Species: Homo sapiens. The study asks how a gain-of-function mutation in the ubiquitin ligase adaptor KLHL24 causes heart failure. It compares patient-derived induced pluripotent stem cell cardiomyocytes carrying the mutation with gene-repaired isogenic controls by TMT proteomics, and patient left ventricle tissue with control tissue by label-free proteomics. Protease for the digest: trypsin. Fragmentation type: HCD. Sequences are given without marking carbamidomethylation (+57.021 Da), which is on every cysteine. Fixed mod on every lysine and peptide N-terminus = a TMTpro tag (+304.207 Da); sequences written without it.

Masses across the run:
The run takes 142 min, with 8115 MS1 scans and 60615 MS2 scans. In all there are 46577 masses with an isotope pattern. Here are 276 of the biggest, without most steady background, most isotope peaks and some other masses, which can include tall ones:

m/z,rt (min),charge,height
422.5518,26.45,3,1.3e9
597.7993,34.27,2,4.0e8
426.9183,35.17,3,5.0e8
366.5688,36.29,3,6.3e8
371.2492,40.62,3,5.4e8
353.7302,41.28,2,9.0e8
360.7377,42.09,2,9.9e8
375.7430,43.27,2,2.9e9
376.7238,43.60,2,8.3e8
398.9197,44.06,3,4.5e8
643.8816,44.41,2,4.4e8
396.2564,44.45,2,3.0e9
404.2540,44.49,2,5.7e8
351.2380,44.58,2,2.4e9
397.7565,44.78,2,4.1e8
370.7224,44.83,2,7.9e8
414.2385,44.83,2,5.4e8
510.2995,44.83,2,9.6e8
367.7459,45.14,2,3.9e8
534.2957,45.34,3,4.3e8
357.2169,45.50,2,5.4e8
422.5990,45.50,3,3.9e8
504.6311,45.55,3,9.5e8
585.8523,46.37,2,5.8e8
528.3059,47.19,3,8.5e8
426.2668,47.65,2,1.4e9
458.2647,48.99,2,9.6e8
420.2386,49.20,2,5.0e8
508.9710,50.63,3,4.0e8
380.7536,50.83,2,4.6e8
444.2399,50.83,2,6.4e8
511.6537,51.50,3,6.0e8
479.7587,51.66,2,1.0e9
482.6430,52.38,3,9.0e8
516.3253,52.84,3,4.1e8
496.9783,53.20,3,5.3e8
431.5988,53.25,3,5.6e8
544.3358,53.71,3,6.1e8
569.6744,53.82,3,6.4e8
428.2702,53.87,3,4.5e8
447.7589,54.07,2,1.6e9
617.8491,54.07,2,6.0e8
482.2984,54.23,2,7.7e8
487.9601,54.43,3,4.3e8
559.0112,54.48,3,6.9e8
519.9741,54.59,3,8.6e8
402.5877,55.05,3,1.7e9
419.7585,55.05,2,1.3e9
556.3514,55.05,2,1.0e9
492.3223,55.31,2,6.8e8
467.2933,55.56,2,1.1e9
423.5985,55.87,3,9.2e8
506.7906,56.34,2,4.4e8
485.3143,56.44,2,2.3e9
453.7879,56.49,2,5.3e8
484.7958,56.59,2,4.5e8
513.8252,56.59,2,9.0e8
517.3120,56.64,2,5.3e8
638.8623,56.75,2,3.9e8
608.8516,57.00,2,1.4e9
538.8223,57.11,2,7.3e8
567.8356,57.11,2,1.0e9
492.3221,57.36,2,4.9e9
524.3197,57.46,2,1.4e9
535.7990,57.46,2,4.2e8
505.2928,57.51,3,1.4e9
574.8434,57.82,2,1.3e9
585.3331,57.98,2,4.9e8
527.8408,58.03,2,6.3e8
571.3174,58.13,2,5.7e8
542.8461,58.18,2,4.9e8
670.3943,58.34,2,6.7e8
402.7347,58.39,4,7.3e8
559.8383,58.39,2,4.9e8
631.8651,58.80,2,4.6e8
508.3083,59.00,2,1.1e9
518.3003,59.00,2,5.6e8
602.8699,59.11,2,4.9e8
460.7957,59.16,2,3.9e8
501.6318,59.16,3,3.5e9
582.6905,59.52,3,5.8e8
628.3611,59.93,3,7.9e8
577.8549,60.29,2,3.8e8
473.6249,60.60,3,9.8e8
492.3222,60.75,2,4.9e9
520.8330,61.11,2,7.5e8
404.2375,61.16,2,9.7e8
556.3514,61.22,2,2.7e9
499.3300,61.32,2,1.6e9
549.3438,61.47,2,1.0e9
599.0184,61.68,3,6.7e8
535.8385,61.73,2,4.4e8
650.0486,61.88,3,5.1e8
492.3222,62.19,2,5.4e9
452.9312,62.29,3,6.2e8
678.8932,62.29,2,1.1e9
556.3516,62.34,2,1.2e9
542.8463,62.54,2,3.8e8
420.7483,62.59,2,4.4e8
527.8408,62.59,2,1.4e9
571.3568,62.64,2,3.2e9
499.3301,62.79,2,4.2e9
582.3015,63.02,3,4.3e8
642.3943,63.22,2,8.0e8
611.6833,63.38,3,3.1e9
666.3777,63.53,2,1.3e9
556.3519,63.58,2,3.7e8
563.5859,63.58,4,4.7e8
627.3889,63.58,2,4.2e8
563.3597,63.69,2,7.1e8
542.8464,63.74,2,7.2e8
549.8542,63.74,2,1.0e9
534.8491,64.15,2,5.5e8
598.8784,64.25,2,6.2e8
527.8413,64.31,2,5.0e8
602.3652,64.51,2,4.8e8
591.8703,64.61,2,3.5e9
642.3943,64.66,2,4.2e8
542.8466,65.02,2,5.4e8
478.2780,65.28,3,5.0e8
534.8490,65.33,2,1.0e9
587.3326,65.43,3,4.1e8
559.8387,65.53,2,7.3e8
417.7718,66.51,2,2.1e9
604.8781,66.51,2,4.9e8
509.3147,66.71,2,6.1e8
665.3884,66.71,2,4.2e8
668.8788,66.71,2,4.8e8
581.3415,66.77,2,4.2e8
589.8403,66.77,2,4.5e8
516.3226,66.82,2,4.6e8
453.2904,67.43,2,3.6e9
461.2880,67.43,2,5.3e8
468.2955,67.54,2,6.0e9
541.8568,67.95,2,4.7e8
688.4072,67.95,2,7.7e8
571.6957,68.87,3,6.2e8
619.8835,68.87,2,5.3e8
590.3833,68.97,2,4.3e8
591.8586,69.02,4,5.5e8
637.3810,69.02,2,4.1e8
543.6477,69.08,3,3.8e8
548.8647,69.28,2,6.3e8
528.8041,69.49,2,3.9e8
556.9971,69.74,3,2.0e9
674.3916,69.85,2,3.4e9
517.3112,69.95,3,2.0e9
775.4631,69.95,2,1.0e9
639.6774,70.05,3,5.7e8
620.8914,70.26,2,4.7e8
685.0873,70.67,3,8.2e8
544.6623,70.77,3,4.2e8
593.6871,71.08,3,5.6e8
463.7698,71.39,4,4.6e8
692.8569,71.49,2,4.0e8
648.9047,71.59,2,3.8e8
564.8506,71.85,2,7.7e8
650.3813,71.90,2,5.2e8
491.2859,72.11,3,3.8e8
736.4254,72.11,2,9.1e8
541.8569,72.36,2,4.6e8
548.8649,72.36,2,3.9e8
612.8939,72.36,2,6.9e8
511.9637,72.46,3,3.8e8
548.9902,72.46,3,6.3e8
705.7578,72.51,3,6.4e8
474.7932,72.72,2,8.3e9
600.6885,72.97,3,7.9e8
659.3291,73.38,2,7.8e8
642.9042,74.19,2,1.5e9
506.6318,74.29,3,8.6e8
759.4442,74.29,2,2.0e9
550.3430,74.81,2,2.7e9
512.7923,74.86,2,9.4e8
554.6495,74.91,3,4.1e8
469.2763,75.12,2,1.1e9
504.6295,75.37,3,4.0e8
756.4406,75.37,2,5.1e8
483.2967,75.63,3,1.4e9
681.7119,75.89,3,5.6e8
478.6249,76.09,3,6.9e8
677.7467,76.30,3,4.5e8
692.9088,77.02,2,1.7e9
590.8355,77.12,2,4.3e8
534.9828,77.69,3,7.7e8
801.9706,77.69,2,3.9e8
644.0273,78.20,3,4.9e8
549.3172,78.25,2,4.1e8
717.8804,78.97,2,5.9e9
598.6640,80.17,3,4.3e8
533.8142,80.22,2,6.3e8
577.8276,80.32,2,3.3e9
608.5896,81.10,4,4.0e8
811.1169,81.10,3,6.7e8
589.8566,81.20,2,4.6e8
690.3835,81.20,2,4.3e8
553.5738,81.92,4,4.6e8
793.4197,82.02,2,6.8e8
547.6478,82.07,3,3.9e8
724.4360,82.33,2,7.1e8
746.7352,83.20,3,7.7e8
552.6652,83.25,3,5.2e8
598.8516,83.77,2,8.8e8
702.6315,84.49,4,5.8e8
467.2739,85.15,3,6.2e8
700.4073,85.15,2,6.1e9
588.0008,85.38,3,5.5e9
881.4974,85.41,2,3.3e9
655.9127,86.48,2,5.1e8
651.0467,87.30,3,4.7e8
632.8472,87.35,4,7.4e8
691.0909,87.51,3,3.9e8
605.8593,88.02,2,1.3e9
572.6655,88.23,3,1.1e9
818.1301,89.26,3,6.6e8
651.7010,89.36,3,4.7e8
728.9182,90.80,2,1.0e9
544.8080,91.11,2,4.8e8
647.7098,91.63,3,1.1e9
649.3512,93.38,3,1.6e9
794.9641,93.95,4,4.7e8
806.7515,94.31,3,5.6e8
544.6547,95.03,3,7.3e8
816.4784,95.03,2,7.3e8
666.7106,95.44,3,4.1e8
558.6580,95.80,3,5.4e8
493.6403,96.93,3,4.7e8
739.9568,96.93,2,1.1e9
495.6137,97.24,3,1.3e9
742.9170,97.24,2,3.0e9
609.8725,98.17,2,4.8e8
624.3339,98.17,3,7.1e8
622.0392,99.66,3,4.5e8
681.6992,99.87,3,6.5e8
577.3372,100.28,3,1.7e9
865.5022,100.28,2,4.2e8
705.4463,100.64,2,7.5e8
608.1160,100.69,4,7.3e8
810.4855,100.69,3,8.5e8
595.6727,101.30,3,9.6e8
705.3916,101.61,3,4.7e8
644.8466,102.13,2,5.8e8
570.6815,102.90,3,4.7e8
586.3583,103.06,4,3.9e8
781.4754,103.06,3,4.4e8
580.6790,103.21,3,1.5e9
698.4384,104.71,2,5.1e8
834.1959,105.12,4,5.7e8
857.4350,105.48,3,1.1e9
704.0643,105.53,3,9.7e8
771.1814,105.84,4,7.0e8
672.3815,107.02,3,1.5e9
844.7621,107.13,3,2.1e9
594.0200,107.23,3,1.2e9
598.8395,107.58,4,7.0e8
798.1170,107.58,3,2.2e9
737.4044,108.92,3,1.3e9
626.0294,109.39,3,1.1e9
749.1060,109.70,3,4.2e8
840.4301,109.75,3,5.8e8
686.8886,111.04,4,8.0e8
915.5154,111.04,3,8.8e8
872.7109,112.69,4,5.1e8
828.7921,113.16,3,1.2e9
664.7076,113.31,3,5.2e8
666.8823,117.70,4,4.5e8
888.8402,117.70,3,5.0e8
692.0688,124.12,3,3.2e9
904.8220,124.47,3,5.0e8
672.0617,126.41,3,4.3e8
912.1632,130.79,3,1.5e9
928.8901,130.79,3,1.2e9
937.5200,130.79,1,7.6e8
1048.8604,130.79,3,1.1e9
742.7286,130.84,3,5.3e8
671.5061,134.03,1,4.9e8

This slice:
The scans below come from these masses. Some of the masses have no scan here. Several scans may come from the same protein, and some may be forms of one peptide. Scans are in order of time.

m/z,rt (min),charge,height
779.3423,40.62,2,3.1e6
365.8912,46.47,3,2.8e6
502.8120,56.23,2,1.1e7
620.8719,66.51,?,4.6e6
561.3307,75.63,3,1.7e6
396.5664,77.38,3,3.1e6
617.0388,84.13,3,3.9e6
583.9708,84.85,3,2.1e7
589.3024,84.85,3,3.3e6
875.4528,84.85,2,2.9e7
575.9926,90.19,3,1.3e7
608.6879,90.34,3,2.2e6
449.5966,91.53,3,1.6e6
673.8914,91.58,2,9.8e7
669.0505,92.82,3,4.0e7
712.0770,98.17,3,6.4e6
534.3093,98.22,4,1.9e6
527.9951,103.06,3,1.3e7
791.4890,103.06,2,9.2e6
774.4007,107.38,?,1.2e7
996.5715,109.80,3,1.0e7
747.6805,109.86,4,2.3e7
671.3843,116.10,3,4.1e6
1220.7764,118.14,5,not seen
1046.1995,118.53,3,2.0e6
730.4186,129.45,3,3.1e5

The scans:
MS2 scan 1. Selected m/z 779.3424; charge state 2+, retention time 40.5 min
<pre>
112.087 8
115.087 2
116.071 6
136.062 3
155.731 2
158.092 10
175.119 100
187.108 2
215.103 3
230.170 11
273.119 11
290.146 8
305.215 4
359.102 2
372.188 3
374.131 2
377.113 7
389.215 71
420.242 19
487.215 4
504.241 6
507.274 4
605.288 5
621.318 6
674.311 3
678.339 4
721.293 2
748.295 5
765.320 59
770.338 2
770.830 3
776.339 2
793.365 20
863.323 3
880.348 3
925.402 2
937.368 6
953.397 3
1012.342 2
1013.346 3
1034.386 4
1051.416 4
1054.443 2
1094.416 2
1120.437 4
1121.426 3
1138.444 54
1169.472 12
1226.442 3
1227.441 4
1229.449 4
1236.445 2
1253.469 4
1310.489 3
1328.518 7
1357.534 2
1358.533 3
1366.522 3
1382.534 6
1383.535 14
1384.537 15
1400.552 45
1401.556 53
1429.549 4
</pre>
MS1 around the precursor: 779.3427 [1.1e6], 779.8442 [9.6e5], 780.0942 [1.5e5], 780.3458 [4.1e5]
Best candidate: DSNGDCTDVDR
Probability: 99%
Competing matches: none
What each peak is: 175.119 is y1; 290.146 is y2; 389.215 is y3; 504.241 is y4; 605.288 is y5; 765.320 is y6; 880.348 is y7; 937.368 is y8; 1051.416 is y9; 1138.444 is y10; 420.242 is b1; 507.274 is b2; 621.318 is b3; 678.339 is b4; 793.365 is b5; 953.397 is b6; 1054.443 is b7; 1169.472 is b8; 158.092 is y1-NH3; 273.119 is y2-NH3; 372.188 is y3-NH3; 487.215 is y4-NH3; 748.295 is y6-NH3; 863.323 is y7-NH3; 1034.386 is y9-NH3; 1120.437 is y10-H2O; 1121.426 is y10-NH3; 776.339 is b5-NH3; 925.402 is a6; 770.338 is parent-H2O++; 770.830 is parent-NH3++; 187.108 is DV-CO internal; 215.103 is DV internal; 359.102 is DCT-H2O internal; 374.131 is SNGD internal; 377.113 is DCT internal; 112.087 is R-NH3 immonium; 305.215 is whole tag

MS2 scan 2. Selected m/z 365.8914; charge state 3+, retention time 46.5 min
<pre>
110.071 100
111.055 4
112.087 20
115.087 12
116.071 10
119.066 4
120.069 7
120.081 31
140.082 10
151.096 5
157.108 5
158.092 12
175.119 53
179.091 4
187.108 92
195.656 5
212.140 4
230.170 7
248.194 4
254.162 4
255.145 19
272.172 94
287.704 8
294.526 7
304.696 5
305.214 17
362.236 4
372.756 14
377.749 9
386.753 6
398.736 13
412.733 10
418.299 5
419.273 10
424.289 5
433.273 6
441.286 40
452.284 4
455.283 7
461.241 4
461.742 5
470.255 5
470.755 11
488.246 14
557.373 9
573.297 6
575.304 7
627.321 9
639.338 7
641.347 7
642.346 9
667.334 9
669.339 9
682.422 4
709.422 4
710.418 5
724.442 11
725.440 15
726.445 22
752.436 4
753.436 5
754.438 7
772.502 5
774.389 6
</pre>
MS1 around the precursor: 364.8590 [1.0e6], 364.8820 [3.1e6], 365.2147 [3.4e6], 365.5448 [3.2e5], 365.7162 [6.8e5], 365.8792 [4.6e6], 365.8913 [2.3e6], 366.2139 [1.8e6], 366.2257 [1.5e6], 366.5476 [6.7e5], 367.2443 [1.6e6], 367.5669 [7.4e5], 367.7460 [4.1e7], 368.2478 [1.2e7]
Best candidate: IRPTHPA
Probability: 90%
Competing matches: none
What each peak is: 187.108 is y2; 418.299 is b1; 287.704 is b2++; 772.502 is b4; 386.753 is b4++; 455.283 is b5++; 557.373 is b2-NH3; 377.749 is b4-H2O++; 110.071 is H immonium; 112.087 is R-NH3 immonium; 305.214 is whole tag

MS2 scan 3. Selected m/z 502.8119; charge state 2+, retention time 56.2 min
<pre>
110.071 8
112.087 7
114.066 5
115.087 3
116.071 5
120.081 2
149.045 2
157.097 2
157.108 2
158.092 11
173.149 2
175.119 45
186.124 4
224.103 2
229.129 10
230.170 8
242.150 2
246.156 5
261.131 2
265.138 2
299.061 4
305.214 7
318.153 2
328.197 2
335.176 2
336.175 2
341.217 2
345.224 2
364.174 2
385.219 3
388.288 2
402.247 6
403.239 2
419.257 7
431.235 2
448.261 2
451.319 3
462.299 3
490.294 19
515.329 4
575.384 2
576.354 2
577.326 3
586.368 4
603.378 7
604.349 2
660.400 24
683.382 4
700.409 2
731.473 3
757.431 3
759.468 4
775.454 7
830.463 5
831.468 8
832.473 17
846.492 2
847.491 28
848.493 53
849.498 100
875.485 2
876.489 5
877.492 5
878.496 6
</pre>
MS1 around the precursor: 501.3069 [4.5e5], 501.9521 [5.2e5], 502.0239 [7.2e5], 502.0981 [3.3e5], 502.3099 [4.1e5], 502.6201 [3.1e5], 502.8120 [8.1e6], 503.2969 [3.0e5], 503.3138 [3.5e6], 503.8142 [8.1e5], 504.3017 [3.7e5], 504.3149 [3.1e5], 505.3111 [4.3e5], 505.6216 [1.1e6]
Best candidate: NAIGVAR
Probability: 99%
Competing matches: none
What each peak is: 175.119 is y1; 246.156 is y2; 345.224 is y3; 402.247 is y4; 515.329 is y5; 586.368 is y6; 419.257 is b1; 490.294 is b2; 603.378 is b3; 660.400 is b4; 759.468 is b5; 157.108 is y1-H2O; 158.092 is y1-NH3; 229.129 is y2-NH3; 328.197 is y3-NH3; 385.219 is y4-NH3; 462.299 is a2; 575.384 is a3; 731.473 is a5; 242.150 is AIG internal; 341.217 is AIGV internal; 112.087 is R-NH3 immonium; 305.214 is whole tag

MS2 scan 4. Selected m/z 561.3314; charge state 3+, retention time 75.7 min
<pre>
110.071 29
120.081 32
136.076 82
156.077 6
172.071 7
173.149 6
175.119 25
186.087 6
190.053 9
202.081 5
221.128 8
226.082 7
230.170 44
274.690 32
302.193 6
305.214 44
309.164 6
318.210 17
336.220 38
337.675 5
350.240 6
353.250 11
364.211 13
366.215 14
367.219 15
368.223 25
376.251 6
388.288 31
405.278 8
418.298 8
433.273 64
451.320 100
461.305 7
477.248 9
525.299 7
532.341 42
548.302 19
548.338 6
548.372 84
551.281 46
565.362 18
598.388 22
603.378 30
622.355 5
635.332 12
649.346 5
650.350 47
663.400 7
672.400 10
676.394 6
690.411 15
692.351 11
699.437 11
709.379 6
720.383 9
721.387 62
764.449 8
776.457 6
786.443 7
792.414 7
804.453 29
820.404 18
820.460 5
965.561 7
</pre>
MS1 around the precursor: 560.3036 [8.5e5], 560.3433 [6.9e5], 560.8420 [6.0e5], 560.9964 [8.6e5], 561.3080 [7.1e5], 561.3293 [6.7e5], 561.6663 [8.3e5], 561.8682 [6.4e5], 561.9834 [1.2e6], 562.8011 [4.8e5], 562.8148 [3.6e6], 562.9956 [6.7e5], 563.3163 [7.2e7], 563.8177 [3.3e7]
Best candidate: QVASNLTDPK selected as M+1
Probability: 99%
Competing matches: none
What each peak is: 451.320 is y1; 548.372 is y2; 274.690 is y2++; 663.400 is y3; 764.449 is y4; 433.273 is b1; 532.341 is b2; 603.378 is b3; 690.411 is b4; 804.453 is b5; 672.400 is b4-H2O; 786.443 is b5-H2O; 405.278 is a1; 776.457 is a5; 305.214 is whole tag

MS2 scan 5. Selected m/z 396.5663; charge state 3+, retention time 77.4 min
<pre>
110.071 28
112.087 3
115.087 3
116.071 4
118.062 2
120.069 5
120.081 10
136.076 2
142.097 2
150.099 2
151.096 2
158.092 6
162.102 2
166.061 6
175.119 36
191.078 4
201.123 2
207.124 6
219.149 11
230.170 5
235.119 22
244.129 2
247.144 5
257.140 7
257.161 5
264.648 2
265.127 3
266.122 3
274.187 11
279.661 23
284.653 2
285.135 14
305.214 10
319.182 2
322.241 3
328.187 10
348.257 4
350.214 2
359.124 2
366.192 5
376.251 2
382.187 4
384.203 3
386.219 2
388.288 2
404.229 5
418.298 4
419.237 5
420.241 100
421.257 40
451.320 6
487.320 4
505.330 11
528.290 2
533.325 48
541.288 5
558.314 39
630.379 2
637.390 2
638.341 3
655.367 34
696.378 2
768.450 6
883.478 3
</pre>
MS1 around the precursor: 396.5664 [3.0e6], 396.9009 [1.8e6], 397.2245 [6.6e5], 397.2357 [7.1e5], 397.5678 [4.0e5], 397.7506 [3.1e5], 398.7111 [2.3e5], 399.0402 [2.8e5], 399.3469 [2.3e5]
Best candidate: DLPHFVR
Probability: 99%
Competing matches: none
What each peak is: 175.119 is y1; 274.187 is y2; 421.257 is y3; 558.314 is y4; 279.661 is y4++; 655.367 is y5; 328.187 is y5++; 768.450 is y6; 420.241 is b1; 533.325 is b2; 630.379 is b3; 158.092 is y1-NH3; 257.161 is y2-NH3; 404.229 is y3-NH3; 541.288 is y4-NH3; 638.341 is y5-NH3; 505.330 is a2; 207.124 is PH-CO internal; 219.149 is FV-CO internal; 235.119 is PH internal; 247.144 is FV internal; 257.140 is HF-CO internal; 285.135 is HF internal; 382.187 is PHF internal; 384.203 is HFV internal; 110.071 is H immonium; 112.087 is R-NH3 immonium; 120.081 is F immonium; 305.214 is whole tag

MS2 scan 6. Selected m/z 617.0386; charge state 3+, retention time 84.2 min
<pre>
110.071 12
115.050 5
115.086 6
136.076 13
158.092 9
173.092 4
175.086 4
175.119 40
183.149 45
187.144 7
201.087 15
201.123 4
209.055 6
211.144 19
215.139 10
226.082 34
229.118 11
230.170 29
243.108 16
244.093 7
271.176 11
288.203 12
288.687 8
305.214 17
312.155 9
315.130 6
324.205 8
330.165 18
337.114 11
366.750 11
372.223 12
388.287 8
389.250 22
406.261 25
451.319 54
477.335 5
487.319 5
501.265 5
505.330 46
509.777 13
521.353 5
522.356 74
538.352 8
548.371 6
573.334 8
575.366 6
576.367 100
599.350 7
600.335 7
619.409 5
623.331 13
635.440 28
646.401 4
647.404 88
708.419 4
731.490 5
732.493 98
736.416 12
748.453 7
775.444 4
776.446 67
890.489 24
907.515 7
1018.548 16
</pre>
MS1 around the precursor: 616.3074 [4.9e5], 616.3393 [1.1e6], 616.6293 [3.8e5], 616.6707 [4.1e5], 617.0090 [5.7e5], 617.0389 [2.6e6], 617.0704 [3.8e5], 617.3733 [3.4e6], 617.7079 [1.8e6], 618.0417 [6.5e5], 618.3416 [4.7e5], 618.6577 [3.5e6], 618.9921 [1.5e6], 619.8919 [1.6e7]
Best candidate: TVAAENQVPLAK
Probability: 99%
Competing matches: none
What each peak is: 451.319 is y1; 522.356 is y2; 635.440 is y3; 732.493 is y4; 366.750 is y4++; 406.261 is b1; 505.330 is b2; 576.367 is b3; 647.404 is b4; 776.446 is b5; 890.489 is b6; 1018.548 is b7; 487.319 is b2-H2O; 477.335 is a2; 548.371 is a3; 619.409 is a4; 748.453 is a5; 173.092 is AE-CO internal; 183.149 is PL-CO internal; 201.087 is AE internal; 211.144 is PL internal; 226.082 is EN-H2O internal; 243.108 is NQ internal; 244.093 is EN internal; 315.130 is AEN internal; 305.214 is whole tag

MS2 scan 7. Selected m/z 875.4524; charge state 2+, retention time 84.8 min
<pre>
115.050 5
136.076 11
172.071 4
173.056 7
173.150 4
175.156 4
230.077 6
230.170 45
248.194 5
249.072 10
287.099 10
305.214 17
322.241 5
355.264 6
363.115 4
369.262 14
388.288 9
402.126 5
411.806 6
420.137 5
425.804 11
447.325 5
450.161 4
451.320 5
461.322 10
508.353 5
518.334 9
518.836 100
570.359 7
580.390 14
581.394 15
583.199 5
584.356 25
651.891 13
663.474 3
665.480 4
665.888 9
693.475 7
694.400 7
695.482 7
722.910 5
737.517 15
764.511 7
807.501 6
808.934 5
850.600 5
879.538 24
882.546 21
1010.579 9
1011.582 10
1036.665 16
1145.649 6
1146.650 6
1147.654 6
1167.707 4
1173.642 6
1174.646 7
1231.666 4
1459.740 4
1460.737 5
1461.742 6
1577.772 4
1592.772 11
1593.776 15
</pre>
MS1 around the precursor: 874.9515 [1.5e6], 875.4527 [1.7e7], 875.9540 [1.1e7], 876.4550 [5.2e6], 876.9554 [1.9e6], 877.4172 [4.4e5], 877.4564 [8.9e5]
Best candidate: KLADMYGGGDD
Probability: 99%
Competing matches: none
What each peak is: 249.072 is y2; 363.115 is y4; 420.137 is y5; 583.199 is y6; 737.517 is b1; 850.600 is b2; 1036.665 is b4; 1167.707 is b5; 584.356 is b5++; 665.888 is b6++; 694.400 is b7++; 722.910 is b8++; 808.934 is b10++; 402.126 is y5-H2O; 136.076 is Y immonium; 305.214 is whole tag

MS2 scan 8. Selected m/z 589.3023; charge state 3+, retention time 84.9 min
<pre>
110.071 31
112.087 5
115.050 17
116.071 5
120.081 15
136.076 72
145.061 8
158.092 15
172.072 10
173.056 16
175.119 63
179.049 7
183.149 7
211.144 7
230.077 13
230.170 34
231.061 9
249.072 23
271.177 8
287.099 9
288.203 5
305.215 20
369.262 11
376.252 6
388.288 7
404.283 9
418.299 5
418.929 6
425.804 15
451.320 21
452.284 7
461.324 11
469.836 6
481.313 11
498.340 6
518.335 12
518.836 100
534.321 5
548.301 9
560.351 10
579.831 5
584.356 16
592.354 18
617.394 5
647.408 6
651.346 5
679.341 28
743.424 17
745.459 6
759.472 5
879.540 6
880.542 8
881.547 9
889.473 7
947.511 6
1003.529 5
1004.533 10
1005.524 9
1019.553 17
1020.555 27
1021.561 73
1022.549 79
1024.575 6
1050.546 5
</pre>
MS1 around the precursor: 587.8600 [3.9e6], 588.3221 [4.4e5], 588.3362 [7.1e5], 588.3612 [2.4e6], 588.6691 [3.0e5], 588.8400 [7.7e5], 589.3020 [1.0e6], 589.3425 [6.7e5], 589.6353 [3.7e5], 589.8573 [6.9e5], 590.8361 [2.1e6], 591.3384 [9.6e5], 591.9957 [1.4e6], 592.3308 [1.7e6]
Best candidate: KLADM[Oxidation]YGGGDD
Probability: 99%
Competing matches: none
What each peak is: 249.072 is y2; 369.262 is b1++; 425.804 is b2++; 461.324 is b3++; 518.836 is b4++; 592.354 is b5++; 231.061 is y2-H2O; 172.072 is GGG internal; 230.077 is GGD internal; 287.099 is GGGD internal; 136.076 is Y immonium; 305.215 is whole tag

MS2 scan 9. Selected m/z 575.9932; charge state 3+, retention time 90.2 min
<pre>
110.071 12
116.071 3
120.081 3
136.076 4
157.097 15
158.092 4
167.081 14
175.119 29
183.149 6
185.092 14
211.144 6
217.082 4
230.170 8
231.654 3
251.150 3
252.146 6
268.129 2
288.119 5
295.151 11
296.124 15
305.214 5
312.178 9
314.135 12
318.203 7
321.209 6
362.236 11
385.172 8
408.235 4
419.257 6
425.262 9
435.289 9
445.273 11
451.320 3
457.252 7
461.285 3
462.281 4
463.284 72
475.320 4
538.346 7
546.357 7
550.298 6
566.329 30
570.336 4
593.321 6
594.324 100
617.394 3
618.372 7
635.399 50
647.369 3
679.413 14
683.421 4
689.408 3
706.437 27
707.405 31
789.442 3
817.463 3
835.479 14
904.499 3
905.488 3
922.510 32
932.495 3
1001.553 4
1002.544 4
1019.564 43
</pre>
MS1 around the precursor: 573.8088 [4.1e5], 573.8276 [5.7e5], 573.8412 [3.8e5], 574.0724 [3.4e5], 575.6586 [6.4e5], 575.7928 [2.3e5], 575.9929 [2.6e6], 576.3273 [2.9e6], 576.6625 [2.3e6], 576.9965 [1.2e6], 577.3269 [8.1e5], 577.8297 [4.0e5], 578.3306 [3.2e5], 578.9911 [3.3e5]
Best candidate: GTMIPSEAPLLHR
Probability: 99%
Competing matches: none
What each peak is: 175.119 is y1; 312.178 is y2; 425.262 is y3; 538.346 is y4; 635.399 is y5; 318.203 is y5++; 706.437 is y6; 835.479 is y7; 922.510 is y8; 1019.564 is y9; 362.236 is b1; 463.284 is b2; 594.324 is b3; 707.405 is b4; 158.092 is y1-NH3; 295.151 is y2-NH3; 408.235 is y3-NH3; 618.372 is y5-NH3; 817.463 is y7-H2O; 904.499 is y8-H2O; 905.488 is y8-NH3; 1001.553 is y9-H2O; 445.273 is b2-H2O; 435.289 is a2; 566.329 is a3; 679.413 is a4; 157.097 is PS-CO internal; 167.081 is PS-H2O internal; 183.149 is IP-CO internal; 185.092 is PS internal; 211.144 is IP internal; 217.082 is SE internal; 251.150 is LH internal; 288.119 is SEA internal; 296.124 is PSE-H2O internal; 314.135 is PSE internal; 385.172 is PSEA internal; 461.285 is PLLH internal; 110.071 is H immonium; 305.214 is whole tag

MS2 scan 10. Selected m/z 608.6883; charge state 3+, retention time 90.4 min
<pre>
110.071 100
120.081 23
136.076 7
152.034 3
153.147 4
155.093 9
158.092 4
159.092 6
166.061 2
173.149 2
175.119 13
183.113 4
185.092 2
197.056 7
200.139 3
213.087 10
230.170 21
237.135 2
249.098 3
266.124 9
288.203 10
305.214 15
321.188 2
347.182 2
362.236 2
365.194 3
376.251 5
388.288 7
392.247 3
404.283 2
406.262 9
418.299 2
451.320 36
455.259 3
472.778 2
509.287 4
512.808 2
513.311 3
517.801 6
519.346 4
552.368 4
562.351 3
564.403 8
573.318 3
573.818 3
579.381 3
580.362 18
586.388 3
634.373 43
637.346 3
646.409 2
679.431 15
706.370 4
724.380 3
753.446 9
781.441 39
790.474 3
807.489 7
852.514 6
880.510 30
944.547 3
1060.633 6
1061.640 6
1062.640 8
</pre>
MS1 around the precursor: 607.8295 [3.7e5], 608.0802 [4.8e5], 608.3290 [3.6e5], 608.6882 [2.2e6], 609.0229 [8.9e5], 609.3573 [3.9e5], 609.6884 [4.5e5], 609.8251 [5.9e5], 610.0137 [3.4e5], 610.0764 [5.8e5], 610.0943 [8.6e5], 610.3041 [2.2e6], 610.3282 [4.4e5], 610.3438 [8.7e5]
Best candidate: TIDFVHQVEK
Probability: 99%
Competing matches: none
What each peak is: 451.320 is y1; 580.362 is y2; 679.431 is y3; 807.489 is y4; 944.547 is y5; 472.778 is y5++; 406.262 is b1; 519.346 is b2; 634.373 is b3; 781.441 is b4; 880.510 is b5; 509.287 is b6++; 573.318 is b7++; 562.351 is y2-H2O; 513.311 is y6-H2O++; 753.446 is a4; 852.514 is a5; 237.135 is VH internal; 266.124 is HQ internal; 365.194 is VHQ internal; 110.071 is H immonium; 120.081 is F immonium; 305.214 is whole tag; 573.818 is b7++ 13C

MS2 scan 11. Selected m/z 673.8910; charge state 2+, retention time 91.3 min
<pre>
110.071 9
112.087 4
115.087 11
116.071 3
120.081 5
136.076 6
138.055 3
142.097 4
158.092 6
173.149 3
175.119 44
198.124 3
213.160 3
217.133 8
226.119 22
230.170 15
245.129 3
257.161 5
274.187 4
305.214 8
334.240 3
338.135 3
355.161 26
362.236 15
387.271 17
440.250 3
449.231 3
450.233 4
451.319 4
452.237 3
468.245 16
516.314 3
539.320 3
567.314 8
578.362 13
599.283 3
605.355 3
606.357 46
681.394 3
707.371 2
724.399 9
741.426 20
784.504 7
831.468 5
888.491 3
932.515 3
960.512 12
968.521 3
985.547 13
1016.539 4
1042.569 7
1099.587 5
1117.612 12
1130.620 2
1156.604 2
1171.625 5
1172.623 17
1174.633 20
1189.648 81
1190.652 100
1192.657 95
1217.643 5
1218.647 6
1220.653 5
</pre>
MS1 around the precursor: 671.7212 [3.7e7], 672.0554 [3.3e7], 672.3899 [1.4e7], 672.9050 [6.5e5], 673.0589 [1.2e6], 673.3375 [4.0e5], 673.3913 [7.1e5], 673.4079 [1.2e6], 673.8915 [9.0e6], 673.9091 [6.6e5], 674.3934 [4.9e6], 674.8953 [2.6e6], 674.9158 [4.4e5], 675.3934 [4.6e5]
Best candidate: GPFPQELVR
Probability: 99%
Competing matches: none
What each peak is: 175.119 is y1; 274.187 is y2; 387.271 is y3; 516.314 is y4; 741.426 is y6; 888.491 is y7; 985.547 is y8; 362.236 is b1; 606.357 is b3; 831.468 is b5; 960.512 is b6; 158.092 is y1-NH3; 257.161 is y2-NH3; 724.399 is y6-NH3; 968.521 is y8-NH3; 334.240 is a1; 578.362 is a3; 932.515 is a6; 355.161 is PQE internal; 468.245 is PQEL internal; 567.314 is PQELV internal; 599.283 is PFPQE internal; 112.087 is R-NH3 immonium; 120.081 is F immonium; 305.214 is whole tag

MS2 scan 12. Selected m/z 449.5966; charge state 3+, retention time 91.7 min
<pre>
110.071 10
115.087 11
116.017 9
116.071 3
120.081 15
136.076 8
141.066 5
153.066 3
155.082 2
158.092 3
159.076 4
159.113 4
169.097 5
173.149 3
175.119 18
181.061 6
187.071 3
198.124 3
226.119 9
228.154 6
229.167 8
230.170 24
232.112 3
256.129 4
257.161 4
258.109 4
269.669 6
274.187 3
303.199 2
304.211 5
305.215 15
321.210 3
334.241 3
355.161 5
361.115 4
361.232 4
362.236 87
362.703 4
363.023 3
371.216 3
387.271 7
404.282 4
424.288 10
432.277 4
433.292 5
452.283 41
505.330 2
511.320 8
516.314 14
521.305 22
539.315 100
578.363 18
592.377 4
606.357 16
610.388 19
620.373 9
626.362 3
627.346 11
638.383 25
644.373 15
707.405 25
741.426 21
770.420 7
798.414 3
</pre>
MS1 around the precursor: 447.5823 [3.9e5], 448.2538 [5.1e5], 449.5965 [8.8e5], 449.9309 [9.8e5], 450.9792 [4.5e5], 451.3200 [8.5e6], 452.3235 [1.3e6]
Same neutral mass as scan 11, in a different charge state and at about the same time. The peaks in common include scan 11's b1, b3, y1, y2, y3, y4 and y6.
Best candidate: GPFPQELVR
Probability: 99%
Competing matches: none
What each peak is: 175.119 is y1; 274.187 is y2; 387.271 is y3; 516.314 is y4; 644.373 is y5; 741.426 is y6; 371.216 is y6++; 362.236 is b1; 606.357 is b3; 158.092 is y1-NH3; 257.161 is y2-NH3; 626.362 is y5-H2O; 627.346 is y5-NH3; 362.703 is y6-NH3++; 334.241 is a1; 578.363 is a3; 355.161 is PQE internal; 120.081 is F immonium; 305.215 is whole tag

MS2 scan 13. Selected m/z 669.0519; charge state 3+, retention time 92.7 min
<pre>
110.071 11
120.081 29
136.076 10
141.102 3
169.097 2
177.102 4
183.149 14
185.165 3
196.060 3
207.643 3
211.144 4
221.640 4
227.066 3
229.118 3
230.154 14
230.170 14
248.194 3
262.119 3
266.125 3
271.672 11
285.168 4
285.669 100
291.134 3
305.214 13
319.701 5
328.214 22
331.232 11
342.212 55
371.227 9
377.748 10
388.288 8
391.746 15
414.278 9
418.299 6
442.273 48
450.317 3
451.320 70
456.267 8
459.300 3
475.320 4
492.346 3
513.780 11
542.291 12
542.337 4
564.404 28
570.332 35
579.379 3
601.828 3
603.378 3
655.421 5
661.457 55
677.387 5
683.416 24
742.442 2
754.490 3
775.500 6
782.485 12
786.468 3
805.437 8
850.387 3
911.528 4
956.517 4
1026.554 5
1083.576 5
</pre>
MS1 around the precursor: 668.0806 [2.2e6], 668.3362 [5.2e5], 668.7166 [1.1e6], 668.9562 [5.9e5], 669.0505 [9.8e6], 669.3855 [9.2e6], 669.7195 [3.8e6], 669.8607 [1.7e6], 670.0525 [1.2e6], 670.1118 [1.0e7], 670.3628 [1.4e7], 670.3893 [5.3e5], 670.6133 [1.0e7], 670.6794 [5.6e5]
Best candidate: HQLVEDGFNPLK
Probability: 99%
Competing matches: none
What each peak is: 451.320 is y1; 564.404 is y2; 661.457 is y3; 331.232 is y3++; 775.500 is y4; 442.273 is b1; 221.640 is b1++; 570.332 is b2; 285.669 is b2++; 683.416 is b3; 342.212 is b3++; 782.485 is b4; 391.746 is b4++; 911.528 is b5; 456.267 is b5++; 1026.554 is b6; 513.780 is b6++; 1083.576 is b7; 542.291 is b7++; 414.278 is a1; 542.337 is a2; 655.421 is a3; 754.490 is a4; 183.149 is PL-CO internal; 211.144 is PL internal; 229.118 is VE internal; 262.119 is FN internal; 110.071 is H immonium; 120.081 is F immonium; 305.214 is whole tag

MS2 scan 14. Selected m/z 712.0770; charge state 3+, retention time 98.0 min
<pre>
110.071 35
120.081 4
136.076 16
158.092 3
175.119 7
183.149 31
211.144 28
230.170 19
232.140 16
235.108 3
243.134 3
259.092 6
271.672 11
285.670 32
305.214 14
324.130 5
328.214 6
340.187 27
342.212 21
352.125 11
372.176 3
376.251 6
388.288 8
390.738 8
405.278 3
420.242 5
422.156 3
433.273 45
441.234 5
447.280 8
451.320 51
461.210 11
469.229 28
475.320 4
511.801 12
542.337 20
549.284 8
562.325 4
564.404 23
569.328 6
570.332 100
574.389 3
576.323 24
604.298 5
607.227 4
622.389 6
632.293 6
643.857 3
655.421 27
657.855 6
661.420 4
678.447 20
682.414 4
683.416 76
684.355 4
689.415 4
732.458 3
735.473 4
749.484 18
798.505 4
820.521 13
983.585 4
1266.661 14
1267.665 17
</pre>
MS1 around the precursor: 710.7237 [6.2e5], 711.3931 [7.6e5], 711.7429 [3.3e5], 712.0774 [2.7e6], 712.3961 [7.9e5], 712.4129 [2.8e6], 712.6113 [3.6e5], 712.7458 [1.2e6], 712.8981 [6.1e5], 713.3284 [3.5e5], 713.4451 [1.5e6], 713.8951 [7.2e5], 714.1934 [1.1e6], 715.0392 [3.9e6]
Best candidate: QHIPLEEYAANLK
Probability: 99%
Competing matches: none
What each peak is: 451.320 is y1; 564.404 is y2; 678.447 is y3; 749.484 is y4; 820.521 is y5; 983.585 is y6; 433.273 is b1; 570.332 is b2; 285.670 is b2++; 683.416 is b3; 342.212 is b3++; 390.738 is b4++; 447.280 is b5++; 511.801 is b6++; 576.323 is b7++; 657.855 is b8++; 661.420 is y3-NH3; 732.458 is y4-NH3; 405.278 is a1; 542.337 is a2; 655.421 is a3; 183.149 is IP-CO internal; 211.144 is IP internal; 235.108 is YA internal; 243.134 is LE internal; 259.092 is EE internal; 340.187 is PLE internal; 372.176 is LEE internal; 422.156 is EEY internal; 469.229 is PLEE internal; 632.293 is PLEEY internal; 110.071 is H immonium; 136.076 is Y immonium; 305.214 is whole tag

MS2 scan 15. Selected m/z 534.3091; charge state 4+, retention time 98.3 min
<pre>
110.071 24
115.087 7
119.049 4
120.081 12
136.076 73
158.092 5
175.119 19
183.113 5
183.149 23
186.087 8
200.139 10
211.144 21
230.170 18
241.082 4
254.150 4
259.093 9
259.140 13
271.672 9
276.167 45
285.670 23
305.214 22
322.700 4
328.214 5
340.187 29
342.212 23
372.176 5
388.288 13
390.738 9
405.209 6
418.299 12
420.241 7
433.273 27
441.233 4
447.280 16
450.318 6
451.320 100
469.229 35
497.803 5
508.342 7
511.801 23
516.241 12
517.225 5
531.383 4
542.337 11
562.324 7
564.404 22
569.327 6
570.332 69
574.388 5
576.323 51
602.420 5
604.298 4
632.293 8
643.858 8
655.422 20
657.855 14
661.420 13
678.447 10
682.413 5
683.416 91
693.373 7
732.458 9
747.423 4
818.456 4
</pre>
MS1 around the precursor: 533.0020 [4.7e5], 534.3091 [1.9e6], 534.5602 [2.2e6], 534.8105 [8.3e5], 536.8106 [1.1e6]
Same neutral mass as scan 14, in a different charge state and at about the same time. Shared peaks include that scan's b4++, b5++, b6++, b7++, b8++, y1, y2 and y3.
Best candidate: QHIPLEEYAANLK
Probability: 99%
Competing matches: none
What each peak is: 451.320 is y1; 564.404 is y2; 678.447 is y3; 433.273 is b1; 570.332 is b2; 285.670 is b2++; 683.416 is b3; 342.212 is b3++; 390.738 is b4++; 447.280 is b5++; 511.801 is b6++; 576.323 is b7++; 657.855 is b8++; 693.373 is b9++; 661.420 is y3-NH3; 732.458 is y4-NH3; 542.337 is a2; 655.422 is a3; 158.092 is AN-CO internal; 183.149 is IP-CO internal; 186.087 is AN internal; 211.144 is IP internal; 241.082 is EE-H2O internal; 259.093 is EE internal; 340.187 is PLE internal; 372.176 is LEE internal; 469.229 is PLEE internal; 632.293 is PLEEY internal; 110.071 is H immonium; 136.076 is Y immonium; 305.214 is whole tag

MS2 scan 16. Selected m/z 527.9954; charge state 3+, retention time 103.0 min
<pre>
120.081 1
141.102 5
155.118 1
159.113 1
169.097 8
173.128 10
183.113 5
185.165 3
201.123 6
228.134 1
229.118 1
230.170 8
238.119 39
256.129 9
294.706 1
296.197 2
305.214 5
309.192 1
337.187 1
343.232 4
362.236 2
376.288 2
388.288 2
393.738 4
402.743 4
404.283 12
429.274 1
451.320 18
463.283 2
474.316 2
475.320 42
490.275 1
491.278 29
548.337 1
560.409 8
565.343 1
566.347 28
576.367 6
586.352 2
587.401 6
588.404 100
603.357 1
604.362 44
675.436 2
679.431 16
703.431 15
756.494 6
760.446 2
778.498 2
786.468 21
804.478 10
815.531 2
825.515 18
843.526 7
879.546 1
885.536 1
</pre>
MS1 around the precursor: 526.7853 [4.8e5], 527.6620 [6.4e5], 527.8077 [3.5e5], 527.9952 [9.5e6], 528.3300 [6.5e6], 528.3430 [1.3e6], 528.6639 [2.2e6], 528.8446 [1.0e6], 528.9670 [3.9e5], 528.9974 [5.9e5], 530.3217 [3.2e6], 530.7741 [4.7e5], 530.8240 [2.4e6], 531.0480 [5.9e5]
Best candidate: GELVTVLDK
Probability: 99%
Competing matches: none
What each peak is: 451.320 is y1; 566.347 is y2; 679.431 is y3; 778.498 is y4; 879.546 is y5; 362.236 is b1; 491.278 is b2; 604.362 is b3; 703.431 is b4; 804.478 is b5; 548.337 is y2-H2O; 586.352 is b3-H2O; 786.468 is b5-H2O; 885.536 is b6-H2O; 463.283 is a2; 576.367 is a3; 675.436 is a4; 305.214 is whole tag

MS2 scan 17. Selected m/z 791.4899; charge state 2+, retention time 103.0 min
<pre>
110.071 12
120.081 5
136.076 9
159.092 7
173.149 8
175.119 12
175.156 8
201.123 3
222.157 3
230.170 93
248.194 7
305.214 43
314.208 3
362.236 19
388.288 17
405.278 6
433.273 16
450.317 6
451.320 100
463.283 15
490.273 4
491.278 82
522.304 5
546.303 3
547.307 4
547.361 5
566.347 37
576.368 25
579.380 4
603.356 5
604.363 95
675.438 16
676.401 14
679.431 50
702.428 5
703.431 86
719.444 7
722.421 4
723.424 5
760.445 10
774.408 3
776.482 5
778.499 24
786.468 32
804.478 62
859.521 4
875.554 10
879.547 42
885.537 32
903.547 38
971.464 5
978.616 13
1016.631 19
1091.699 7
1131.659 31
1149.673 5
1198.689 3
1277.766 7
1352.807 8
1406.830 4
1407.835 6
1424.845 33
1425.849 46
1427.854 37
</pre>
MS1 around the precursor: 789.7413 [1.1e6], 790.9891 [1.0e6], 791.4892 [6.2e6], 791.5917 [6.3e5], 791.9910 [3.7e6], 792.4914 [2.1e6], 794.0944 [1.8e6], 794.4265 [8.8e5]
The same neutral mass as scan 16, at another charge and at about the same time. Recurring here: that scan's b3, b4, b5, y1, y2, y3, y4 and y5.
Best candidate: GELVTVLDK
Probability: 99%
Competing matches: none
What each peak is: 451.320 is y1; 566.347 is y2; 679.431 is y3; 778.499 is y4; 879.547 is y5; 978.616 is y6; 1091.699 is y7; 362.236 is b1; 491.278 is b2; 604.363 is b3; 703.431 is b4; 804.478 is b5; 903.547 is b6; 1016.631 is b7; 1131.659 is b8; 786.468 is b5-H2O; 885.537 is b6-H2O; 463.283 is a2; 576.368 is a3; 675.438 is a4; 776.482 is a5; 875.554 is a6; 201.123 is VT internal; 314.208 is LVT internal; 305.214 is whole tag

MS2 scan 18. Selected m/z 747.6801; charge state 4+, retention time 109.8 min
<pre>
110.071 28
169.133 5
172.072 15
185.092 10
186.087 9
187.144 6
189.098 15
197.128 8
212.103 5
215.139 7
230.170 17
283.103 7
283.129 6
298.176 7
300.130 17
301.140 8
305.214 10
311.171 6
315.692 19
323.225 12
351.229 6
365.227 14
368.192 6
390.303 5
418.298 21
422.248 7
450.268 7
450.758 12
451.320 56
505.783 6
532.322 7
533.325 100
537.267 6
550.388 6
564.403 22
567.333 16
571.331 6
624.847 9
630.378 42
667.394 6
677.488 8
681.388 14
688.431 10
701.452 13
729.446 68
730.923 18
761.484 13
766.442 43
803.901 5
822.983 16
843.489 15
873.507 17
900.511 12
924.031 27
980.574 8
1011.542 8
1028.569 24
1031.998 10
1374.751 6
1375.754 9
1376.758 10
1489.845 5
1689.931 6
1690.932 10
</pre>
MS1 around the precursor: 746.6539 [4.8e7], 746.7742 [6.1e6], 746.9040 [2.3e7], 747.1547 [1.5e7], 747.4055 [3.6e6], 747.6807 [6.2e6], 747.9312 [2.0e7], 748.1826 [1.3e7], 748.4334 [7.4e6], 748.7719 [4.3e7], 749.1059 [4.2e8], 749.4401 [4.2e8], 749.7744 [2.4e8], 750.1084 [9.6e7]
Best candidate: IDPVNGQITTIAVLDRESPNVK
Probability: 99%
Competing matches: none
What each peak is: 451.320 is y1; 550.388 is y2; 761.484 is y4; 567.333 is y7++; 624.847 is y8++; 681.388 is y9++; 730.923 is y10++; 766.442 is y11++; 822.983 is y12++; 873.507 is y13++; 924.031 is y14++; 980.574 is y15++; 418.298 is b1; 533.325 is b2; 630.378 is b3; 729.446 is b4; 843.489 is b5; 900.511 is b6; 1028.569 is b7; 1011.542 is b7-NH3; 390.303 is a1; 701.452 is a4; 169.133 is PV-CO internal; 172.072 is NG internal; 185.092 is SP internal; 186.087 is GQ internal; 187.144 is IT-CO internal; 197.128 is PV internal; 212.103 is PN internal; 215.139 is IT internal; 300.130 is NGQ internal; 311.171 is PVN internal; 368.192 is PVNG internal; 305.214 is whole tag

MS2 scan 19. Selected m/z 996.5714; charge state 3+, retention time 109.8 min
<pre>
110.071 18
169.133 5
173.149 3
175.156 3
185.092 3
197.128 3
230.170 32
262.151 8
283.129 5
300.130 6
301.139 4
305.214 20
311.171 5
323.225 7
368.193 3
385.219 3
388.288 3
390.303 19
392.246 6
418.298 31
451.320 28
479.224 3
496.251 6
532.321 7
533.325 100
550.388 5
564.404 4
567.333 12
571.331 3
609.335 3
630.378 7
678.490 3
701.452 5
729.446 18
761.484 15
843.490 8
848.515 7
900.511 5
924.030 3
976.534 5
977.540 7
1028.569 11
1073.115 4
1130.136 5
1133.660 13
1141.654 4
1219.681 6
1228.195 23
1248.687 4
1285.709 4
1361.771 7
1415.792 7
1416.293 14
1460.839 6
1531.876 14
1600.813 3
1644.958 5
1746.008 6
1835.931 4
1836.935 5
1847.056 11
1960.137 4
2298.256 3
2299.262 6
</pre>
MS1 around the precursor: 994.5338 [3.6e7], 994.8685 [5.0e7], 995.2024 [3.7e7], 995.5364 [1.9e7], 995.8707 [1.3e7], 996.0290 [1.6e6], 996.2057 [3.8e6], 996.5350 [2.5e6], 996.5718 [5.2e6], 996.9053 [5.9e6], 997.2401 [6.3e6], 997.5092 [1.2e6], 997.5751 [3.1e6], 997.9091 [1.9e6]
The same neutral mass as scan 18, at another charge and at about the same time. Recurring here: scan 18's b5, b6, b7, y1, y2, y4, y7++ and y14++.
Best candidate: IDPVNGQITTIAVLDRESPNVK
Probability: 99%
Competing matches: none
What each peak is: 451.320 is y1; 550.388 is y2; 761.484 is y4; 848.515 is y5; 1133.660 is y7; 567.333 is y7++; 1248.687 is y8; 1361.771 is y9; 1460.839 is y10; 1531.876 is y11; 1644.958 is y12; 1746.008 is y13; 1847.056 is y14; 924.030 is y14++; 1960.137 is y15; 1073.115 is y17++; 1130.136 is y18++; 1228.195 is y20++; 1285.709 is y21++; 418.298 is b1; 533.325 is b2; 630.378 is b3; 729.446 is b4; 843.490 is b5; 900.511 is b6; 1028.569 is b7; 1141.654 is b8; 390.303 is a1; 701.452 is a4; 169.133 is PV-CO internal; 185.092 is SP internal; 197.128 is PV internal; 300.130 is NGQ internal; 311.171 is PVN internal; 368.193 is PVNG internal; 385.219 is LDR internal; 496.251 is PVNGQ internal; 609.335 is PVNGQI internal; 305.214 is whole tag

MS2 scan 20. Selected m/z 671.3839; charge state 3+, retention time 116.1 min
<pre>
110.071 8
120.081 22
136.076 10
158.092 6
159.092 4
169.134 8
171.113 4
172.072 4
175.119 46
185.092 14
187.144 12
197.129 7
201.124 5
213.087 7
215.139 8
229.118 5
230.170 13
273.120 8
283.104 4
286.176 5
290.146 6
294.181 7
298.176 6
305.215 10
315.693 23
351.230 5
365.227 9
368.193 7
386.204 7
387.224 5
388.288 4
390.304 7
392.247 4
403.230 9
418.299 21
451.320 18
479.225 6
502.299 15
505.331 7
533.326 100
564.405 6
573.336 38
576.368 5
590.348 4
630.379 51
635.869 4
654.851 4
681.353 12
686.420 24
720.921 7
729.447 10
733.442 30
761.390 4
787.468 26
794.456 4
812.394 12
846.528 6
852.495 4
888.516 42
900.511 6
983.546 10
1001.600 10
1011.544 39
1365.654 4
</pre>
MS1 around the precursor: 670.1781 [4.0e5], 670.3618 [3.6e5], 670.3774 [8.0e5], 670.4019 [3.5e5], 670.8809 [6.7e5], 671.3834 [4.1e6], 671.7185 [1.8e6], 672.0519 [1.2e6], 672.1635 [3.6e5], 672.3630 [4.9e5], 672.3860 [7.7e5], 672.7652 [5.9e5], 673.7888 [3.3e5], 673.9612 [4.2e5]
Relative to scan 18, the neutral mass is about 975.56 Da lighter. Shared peaks include scan 18's b1, b2, b3, b4 and b6.
Best candidate: IDPVNGQ[Ammonia-loss]ITTIAVLDR
Probability: 85%
Competing matches: IDPVN[Ammonia-loss]GQITTIAVLDR (5%)
The peaks do not settle the modification site.
What each peak is (best match): 175.119 is y1; 290.146 is y2; 403.230 is y3; 502.299 is y4; 573.336 is y5; 686.420 is y6; 787.468 is y7; 888.516 is y8; 1001.600 is y9; 418.299 is b1; 533.326 is b2; 630.379 is b3; 729.447 is b4; 900.511 is b6; 1011.544 is b7; 158.092 is y1-NH3; 273.120 is y2-NH3; 386.204 is y3-NH3; 390.304 is a1; 505.331 is a2; 983.546 is a7; 169.134 is PV-CO internal; 171.113 is AV internal; 172.072 is NG internal; 185.092 is DP-CO internal; 187.144 is IT-CO internal; 197.129 is PV internal; 201.124 is LD-CO internal; 213.087 is DP internal; 215.139 is IT internal; 229.118 is LD internal; 283.104 is NGQ[Ammonia-loss] internal; 286.176 is TIA internal; 368.193 is PVNG internal; 387.224 is TTIA internal; 479.225 is PVNGQ[Ammonia-loss] internal; 305.215 is whole tag

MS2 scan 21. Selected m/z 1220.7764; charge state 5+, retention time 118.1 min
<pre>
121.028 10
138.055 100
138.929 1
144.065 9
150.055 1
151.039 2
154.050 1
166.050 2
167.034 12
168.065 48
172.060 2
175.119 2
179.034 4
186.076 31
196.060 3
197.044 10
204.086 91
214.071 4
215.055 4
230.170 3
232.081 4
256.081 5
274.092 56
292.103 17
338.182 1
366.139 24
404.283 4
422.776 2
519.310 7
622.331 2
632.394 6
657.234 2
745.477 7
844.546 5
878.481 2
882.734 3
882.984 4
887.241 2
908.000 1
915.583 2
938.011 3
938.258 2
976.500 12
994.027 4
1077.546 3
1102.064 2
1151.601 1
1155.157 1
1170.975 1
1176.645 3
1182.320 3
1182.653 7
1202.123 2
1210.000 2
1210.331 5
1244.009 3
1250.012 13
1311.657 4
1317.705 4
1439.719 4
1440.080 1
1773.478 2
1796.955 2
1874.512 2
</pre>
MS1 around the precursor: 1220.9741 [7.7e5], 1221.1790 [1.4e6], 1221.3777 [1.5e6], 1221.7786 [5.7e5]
Best candidate: VDIIVANLTVTDKDQPHTPAWNAVYR plus an N-glycan near 2555 Da; its composition is open
Probability: 90%
Competing matches: none
What each peak is: 175.119 is y1; 338.182 is y2; 622.331 is y5; 976.500 is y8; 1077.546 is y9; 1311.657 is y11; 1439.719 is y12; 994.027 is y14++; 1102.064 is y16++; 1151.601 is y17++; 1202.123 is y18++; 404.283 is b1; 519.310 is b2; 632.394 is b3; 745.477 is b4; 844.546 is b5; 915.583 is b6; 138.055 is HexNAc fragment oxonium; 144.065 is HexNAc fragment oxonium; 168.065 is HexNAc-2H2O oxonium; 186.076 is HexNAc-H2O oxonium; 204.086 is HexNAc oxonium; 274.092 is NeuAc-H2O oxonium; 292.103 is NeuAc oxonium; 366.139 is HexHexNAc oxonium; 657.234 is HexHexNAcNeuAc oxonium; 1182.320 is Y0+++; 1250.012 is Y1+++; 1317.705 is Y2+++; 1874.512 is Y1++; 1182.653 is Y0+++ 13C

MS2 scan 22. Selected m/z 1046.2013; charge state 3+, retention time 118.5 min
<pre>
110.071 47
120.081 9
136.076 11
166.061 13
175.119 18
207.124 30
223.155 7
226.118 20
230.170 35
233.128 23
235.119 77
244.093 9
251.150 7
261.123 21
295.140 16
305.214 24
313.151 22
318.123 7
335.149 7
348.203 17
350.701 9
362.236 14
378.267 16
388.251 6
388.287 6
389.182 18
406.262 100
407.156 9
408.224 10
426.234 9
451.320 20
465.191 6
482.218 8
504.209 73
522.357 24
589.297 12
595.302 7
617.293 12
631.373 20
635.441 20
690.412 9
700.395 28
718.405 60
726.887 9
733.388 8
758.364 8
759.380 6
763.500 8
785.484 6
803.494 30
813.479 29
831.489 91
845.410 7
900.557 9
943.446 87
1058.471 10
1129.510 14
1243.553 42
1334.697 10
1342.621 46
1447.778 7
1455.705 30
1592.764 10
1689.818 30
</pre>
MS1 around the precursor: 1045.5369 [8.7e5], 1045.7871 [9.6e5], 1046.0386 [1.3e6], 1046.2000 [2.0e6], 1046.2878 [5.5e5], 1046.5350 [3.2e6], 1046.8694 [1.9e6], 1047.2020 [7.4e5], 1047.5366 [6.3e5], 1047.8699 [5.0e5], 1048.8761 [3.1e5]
Best candidate: TPQSIPYQDLPHLVNADGQYLFCR
Probability: 99%
Competing matches: none
What each peak is: 175.119 is y1; 335.149 is y2; 482.218 is y3; 595.302 is y4; 758.364 is y5; 943.446 is y7; 1058.471 is y8; 1129.510 is y9; 1243.553 is y10; 1342.621 is y11; 1455.705 is y12; 1592.764 is y13; 1689.818 is y14; 845.410 is y14++; 406.262 is b1; 631.373 is b3; 718.405 is b4; 831.489 is b5; 1334.697 is b9; 1447.778 is b10; 318.123 is y2-NH3; 465.191 is y3-NH3; 700.395 is b4-H2O; 813.479 is b5-H2O; 378.267 is a1; 690.412 is a4; 803.494 is a5; 207.124 is PH-CO internal; 223.155 is HL-CO internal; 226.118 is PQ internal; 233.128 is PY-CO internal; 235.119 is PH internal; 244.093 is QD internal; 251.150 is HL internal; 261.123 is PY internal; 295.140 is PQS-H2O internal; 313.151 is PQS internal; 348.203 is LPH internal; 389.182 is PYQ internal; 407.156 is YQD internal; 426.234 is PQSI internal; 504.209 is PYQD internal; 617.293 is PYQDL internal; 110.071 is H immonium; 120.081 is F immonium; 136.076 is Y immonium; 305.214 is whole tag

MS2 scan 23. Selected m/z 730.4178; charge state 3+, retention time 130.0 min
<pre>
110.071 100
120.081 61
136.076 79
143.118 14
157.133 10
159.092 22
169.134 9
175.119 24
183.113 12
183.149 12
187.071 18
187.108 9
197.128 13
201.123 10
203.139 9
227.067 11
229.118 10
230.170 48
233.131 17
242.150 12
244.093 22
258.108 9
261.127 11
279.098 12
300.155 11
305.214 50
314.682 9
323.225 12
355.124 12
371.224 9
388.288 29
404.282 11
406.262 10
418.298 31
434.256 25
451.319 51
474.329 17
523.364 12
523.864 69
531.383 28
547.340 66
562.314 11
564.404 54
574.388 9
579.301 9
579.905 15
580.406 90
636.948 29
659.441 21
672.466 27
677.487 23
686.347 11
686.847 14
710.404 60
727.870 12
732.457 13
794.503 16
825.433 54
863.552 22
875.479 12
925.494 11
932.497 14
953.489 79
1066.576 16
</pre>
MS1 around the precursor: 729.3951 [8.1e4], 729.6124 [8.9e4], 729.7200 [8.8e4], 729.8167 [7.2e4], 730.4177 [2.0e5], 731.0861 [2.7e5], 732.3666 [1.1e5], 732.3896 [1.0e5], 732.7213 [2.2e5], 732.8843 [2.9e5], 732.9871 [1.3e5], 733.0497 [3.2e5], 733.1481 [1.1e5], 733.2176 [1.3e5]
Best candidate: ELYDQIM[Oxidation]LGEIKL
Probability: 99%
Competing matches: none
What each peak is: 564.404 is y2; 677.487 is y3; 863.552 is y5; 434.256 is b1; 547.340 is b2; 710.404 is b3; 825.433 is b4; 953.489 is b5; 1066.576 is b6; 406.262 is a1; 925.494 is a5; 300.155 is LGE internal; 732.457 is GEIK internal; 136.076 is Y immonium; 305.214 is whole tag

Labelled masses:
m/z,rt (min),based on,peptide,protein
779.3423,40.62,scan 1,DSNGDCTDVDR,CDH2
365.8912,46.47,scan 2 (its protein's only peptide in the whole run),IRPTHPA,FGF18 (rests on one peptide)
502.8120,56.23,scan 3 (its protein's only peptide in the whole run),NAIGVAR,AGA (rests on one peptide)
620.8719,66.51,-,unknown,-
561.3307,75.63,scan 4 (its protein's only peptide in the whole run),QVASNLTDPK selected as M+1,SPG11 (rests on one peptide)
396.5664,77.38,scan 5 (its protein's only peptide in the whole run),DLPHFVR,CLP1 (rests on one peptide)
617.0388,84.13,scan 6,TVAAENQVPLAK,CDH2
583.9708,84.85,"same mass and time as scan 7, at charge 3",KLADMYGGGDD,CDH2
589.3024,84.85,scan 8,KLADM[Oxidation]YGGGDD,CDH2
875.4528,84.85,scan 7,KLADMYGGGDD,CDH2
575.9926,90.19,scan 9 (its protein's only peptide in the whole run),GTMIPSEAPLLHR,MRPL24 (rests on one peptide)
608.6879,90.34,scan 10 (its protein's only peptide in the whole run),TIDFVHQVEK,SPG11 (rests on one peptide)
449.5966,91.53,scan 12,GPFPQELVR,CDH2
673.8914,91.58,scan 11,GPFPQELVR,CDH2
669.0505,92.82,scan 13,HQLVEDGFNPLK,SLC27A6
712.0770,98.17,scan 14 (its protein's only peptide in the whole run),QHIPLEEYAANLK,IAH1 (rests on one peptide)
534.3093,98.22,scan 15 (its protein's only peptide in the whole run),QHIPLEEYAANLK,IAH1 (rests on one peptide)
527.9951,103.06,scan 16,GELVTVLDK,SLC27A6
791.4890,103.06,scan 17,GELVTVLDK,SLC27A6
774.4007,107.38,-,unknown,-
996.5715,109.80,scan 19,IDPVNGQITTIAVLDRESPNVK,CDH2
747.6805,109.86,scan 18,IDPVNGQITTIAVLDRESPNVK,CDH2
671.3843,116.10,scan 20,IDPVNGQ[Ammonia-loss]ITTIAVLDR (site uncertain),CDH2
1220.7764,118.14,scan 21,VDIIVANLTVTDKDQPHTPAWNAVYR carrying about 2555 Da of N-glycan of unsettled composition,CDH2
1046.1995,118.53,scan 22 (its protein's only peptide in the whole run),TPQSIPYQDLPHLVNADGQYLFCR,MGLL (rests on one peptide)
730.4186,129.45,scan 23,ELYDQIM[Oxidation]LGEIKL,SLC27A6

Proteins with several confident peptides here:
- Scans 1, 6, 7, 8, 11, 12, 18, 19, 20 and 21: 7 peptides of Cadherin-2 (CDH2, P19022). These scans cover residues 174-182, 396-421, 461-472, 546-567, 704-714 and 896-906 of its 906 residues.
- Scans 4 and 10: 2 peptides of Spatacsin (SPG11, Q96JI7). These scans cover residues 789-798 and 1042-1051 of its 2443 residues.
- Scans 13, 16, 17 and 23: 3 peptides of Long-chain fatty acid transport protein 6 (SLC27A6, Q9Y2P4). These scans cover residues 51-59, 575-586 and 607-619 of its 619 residues.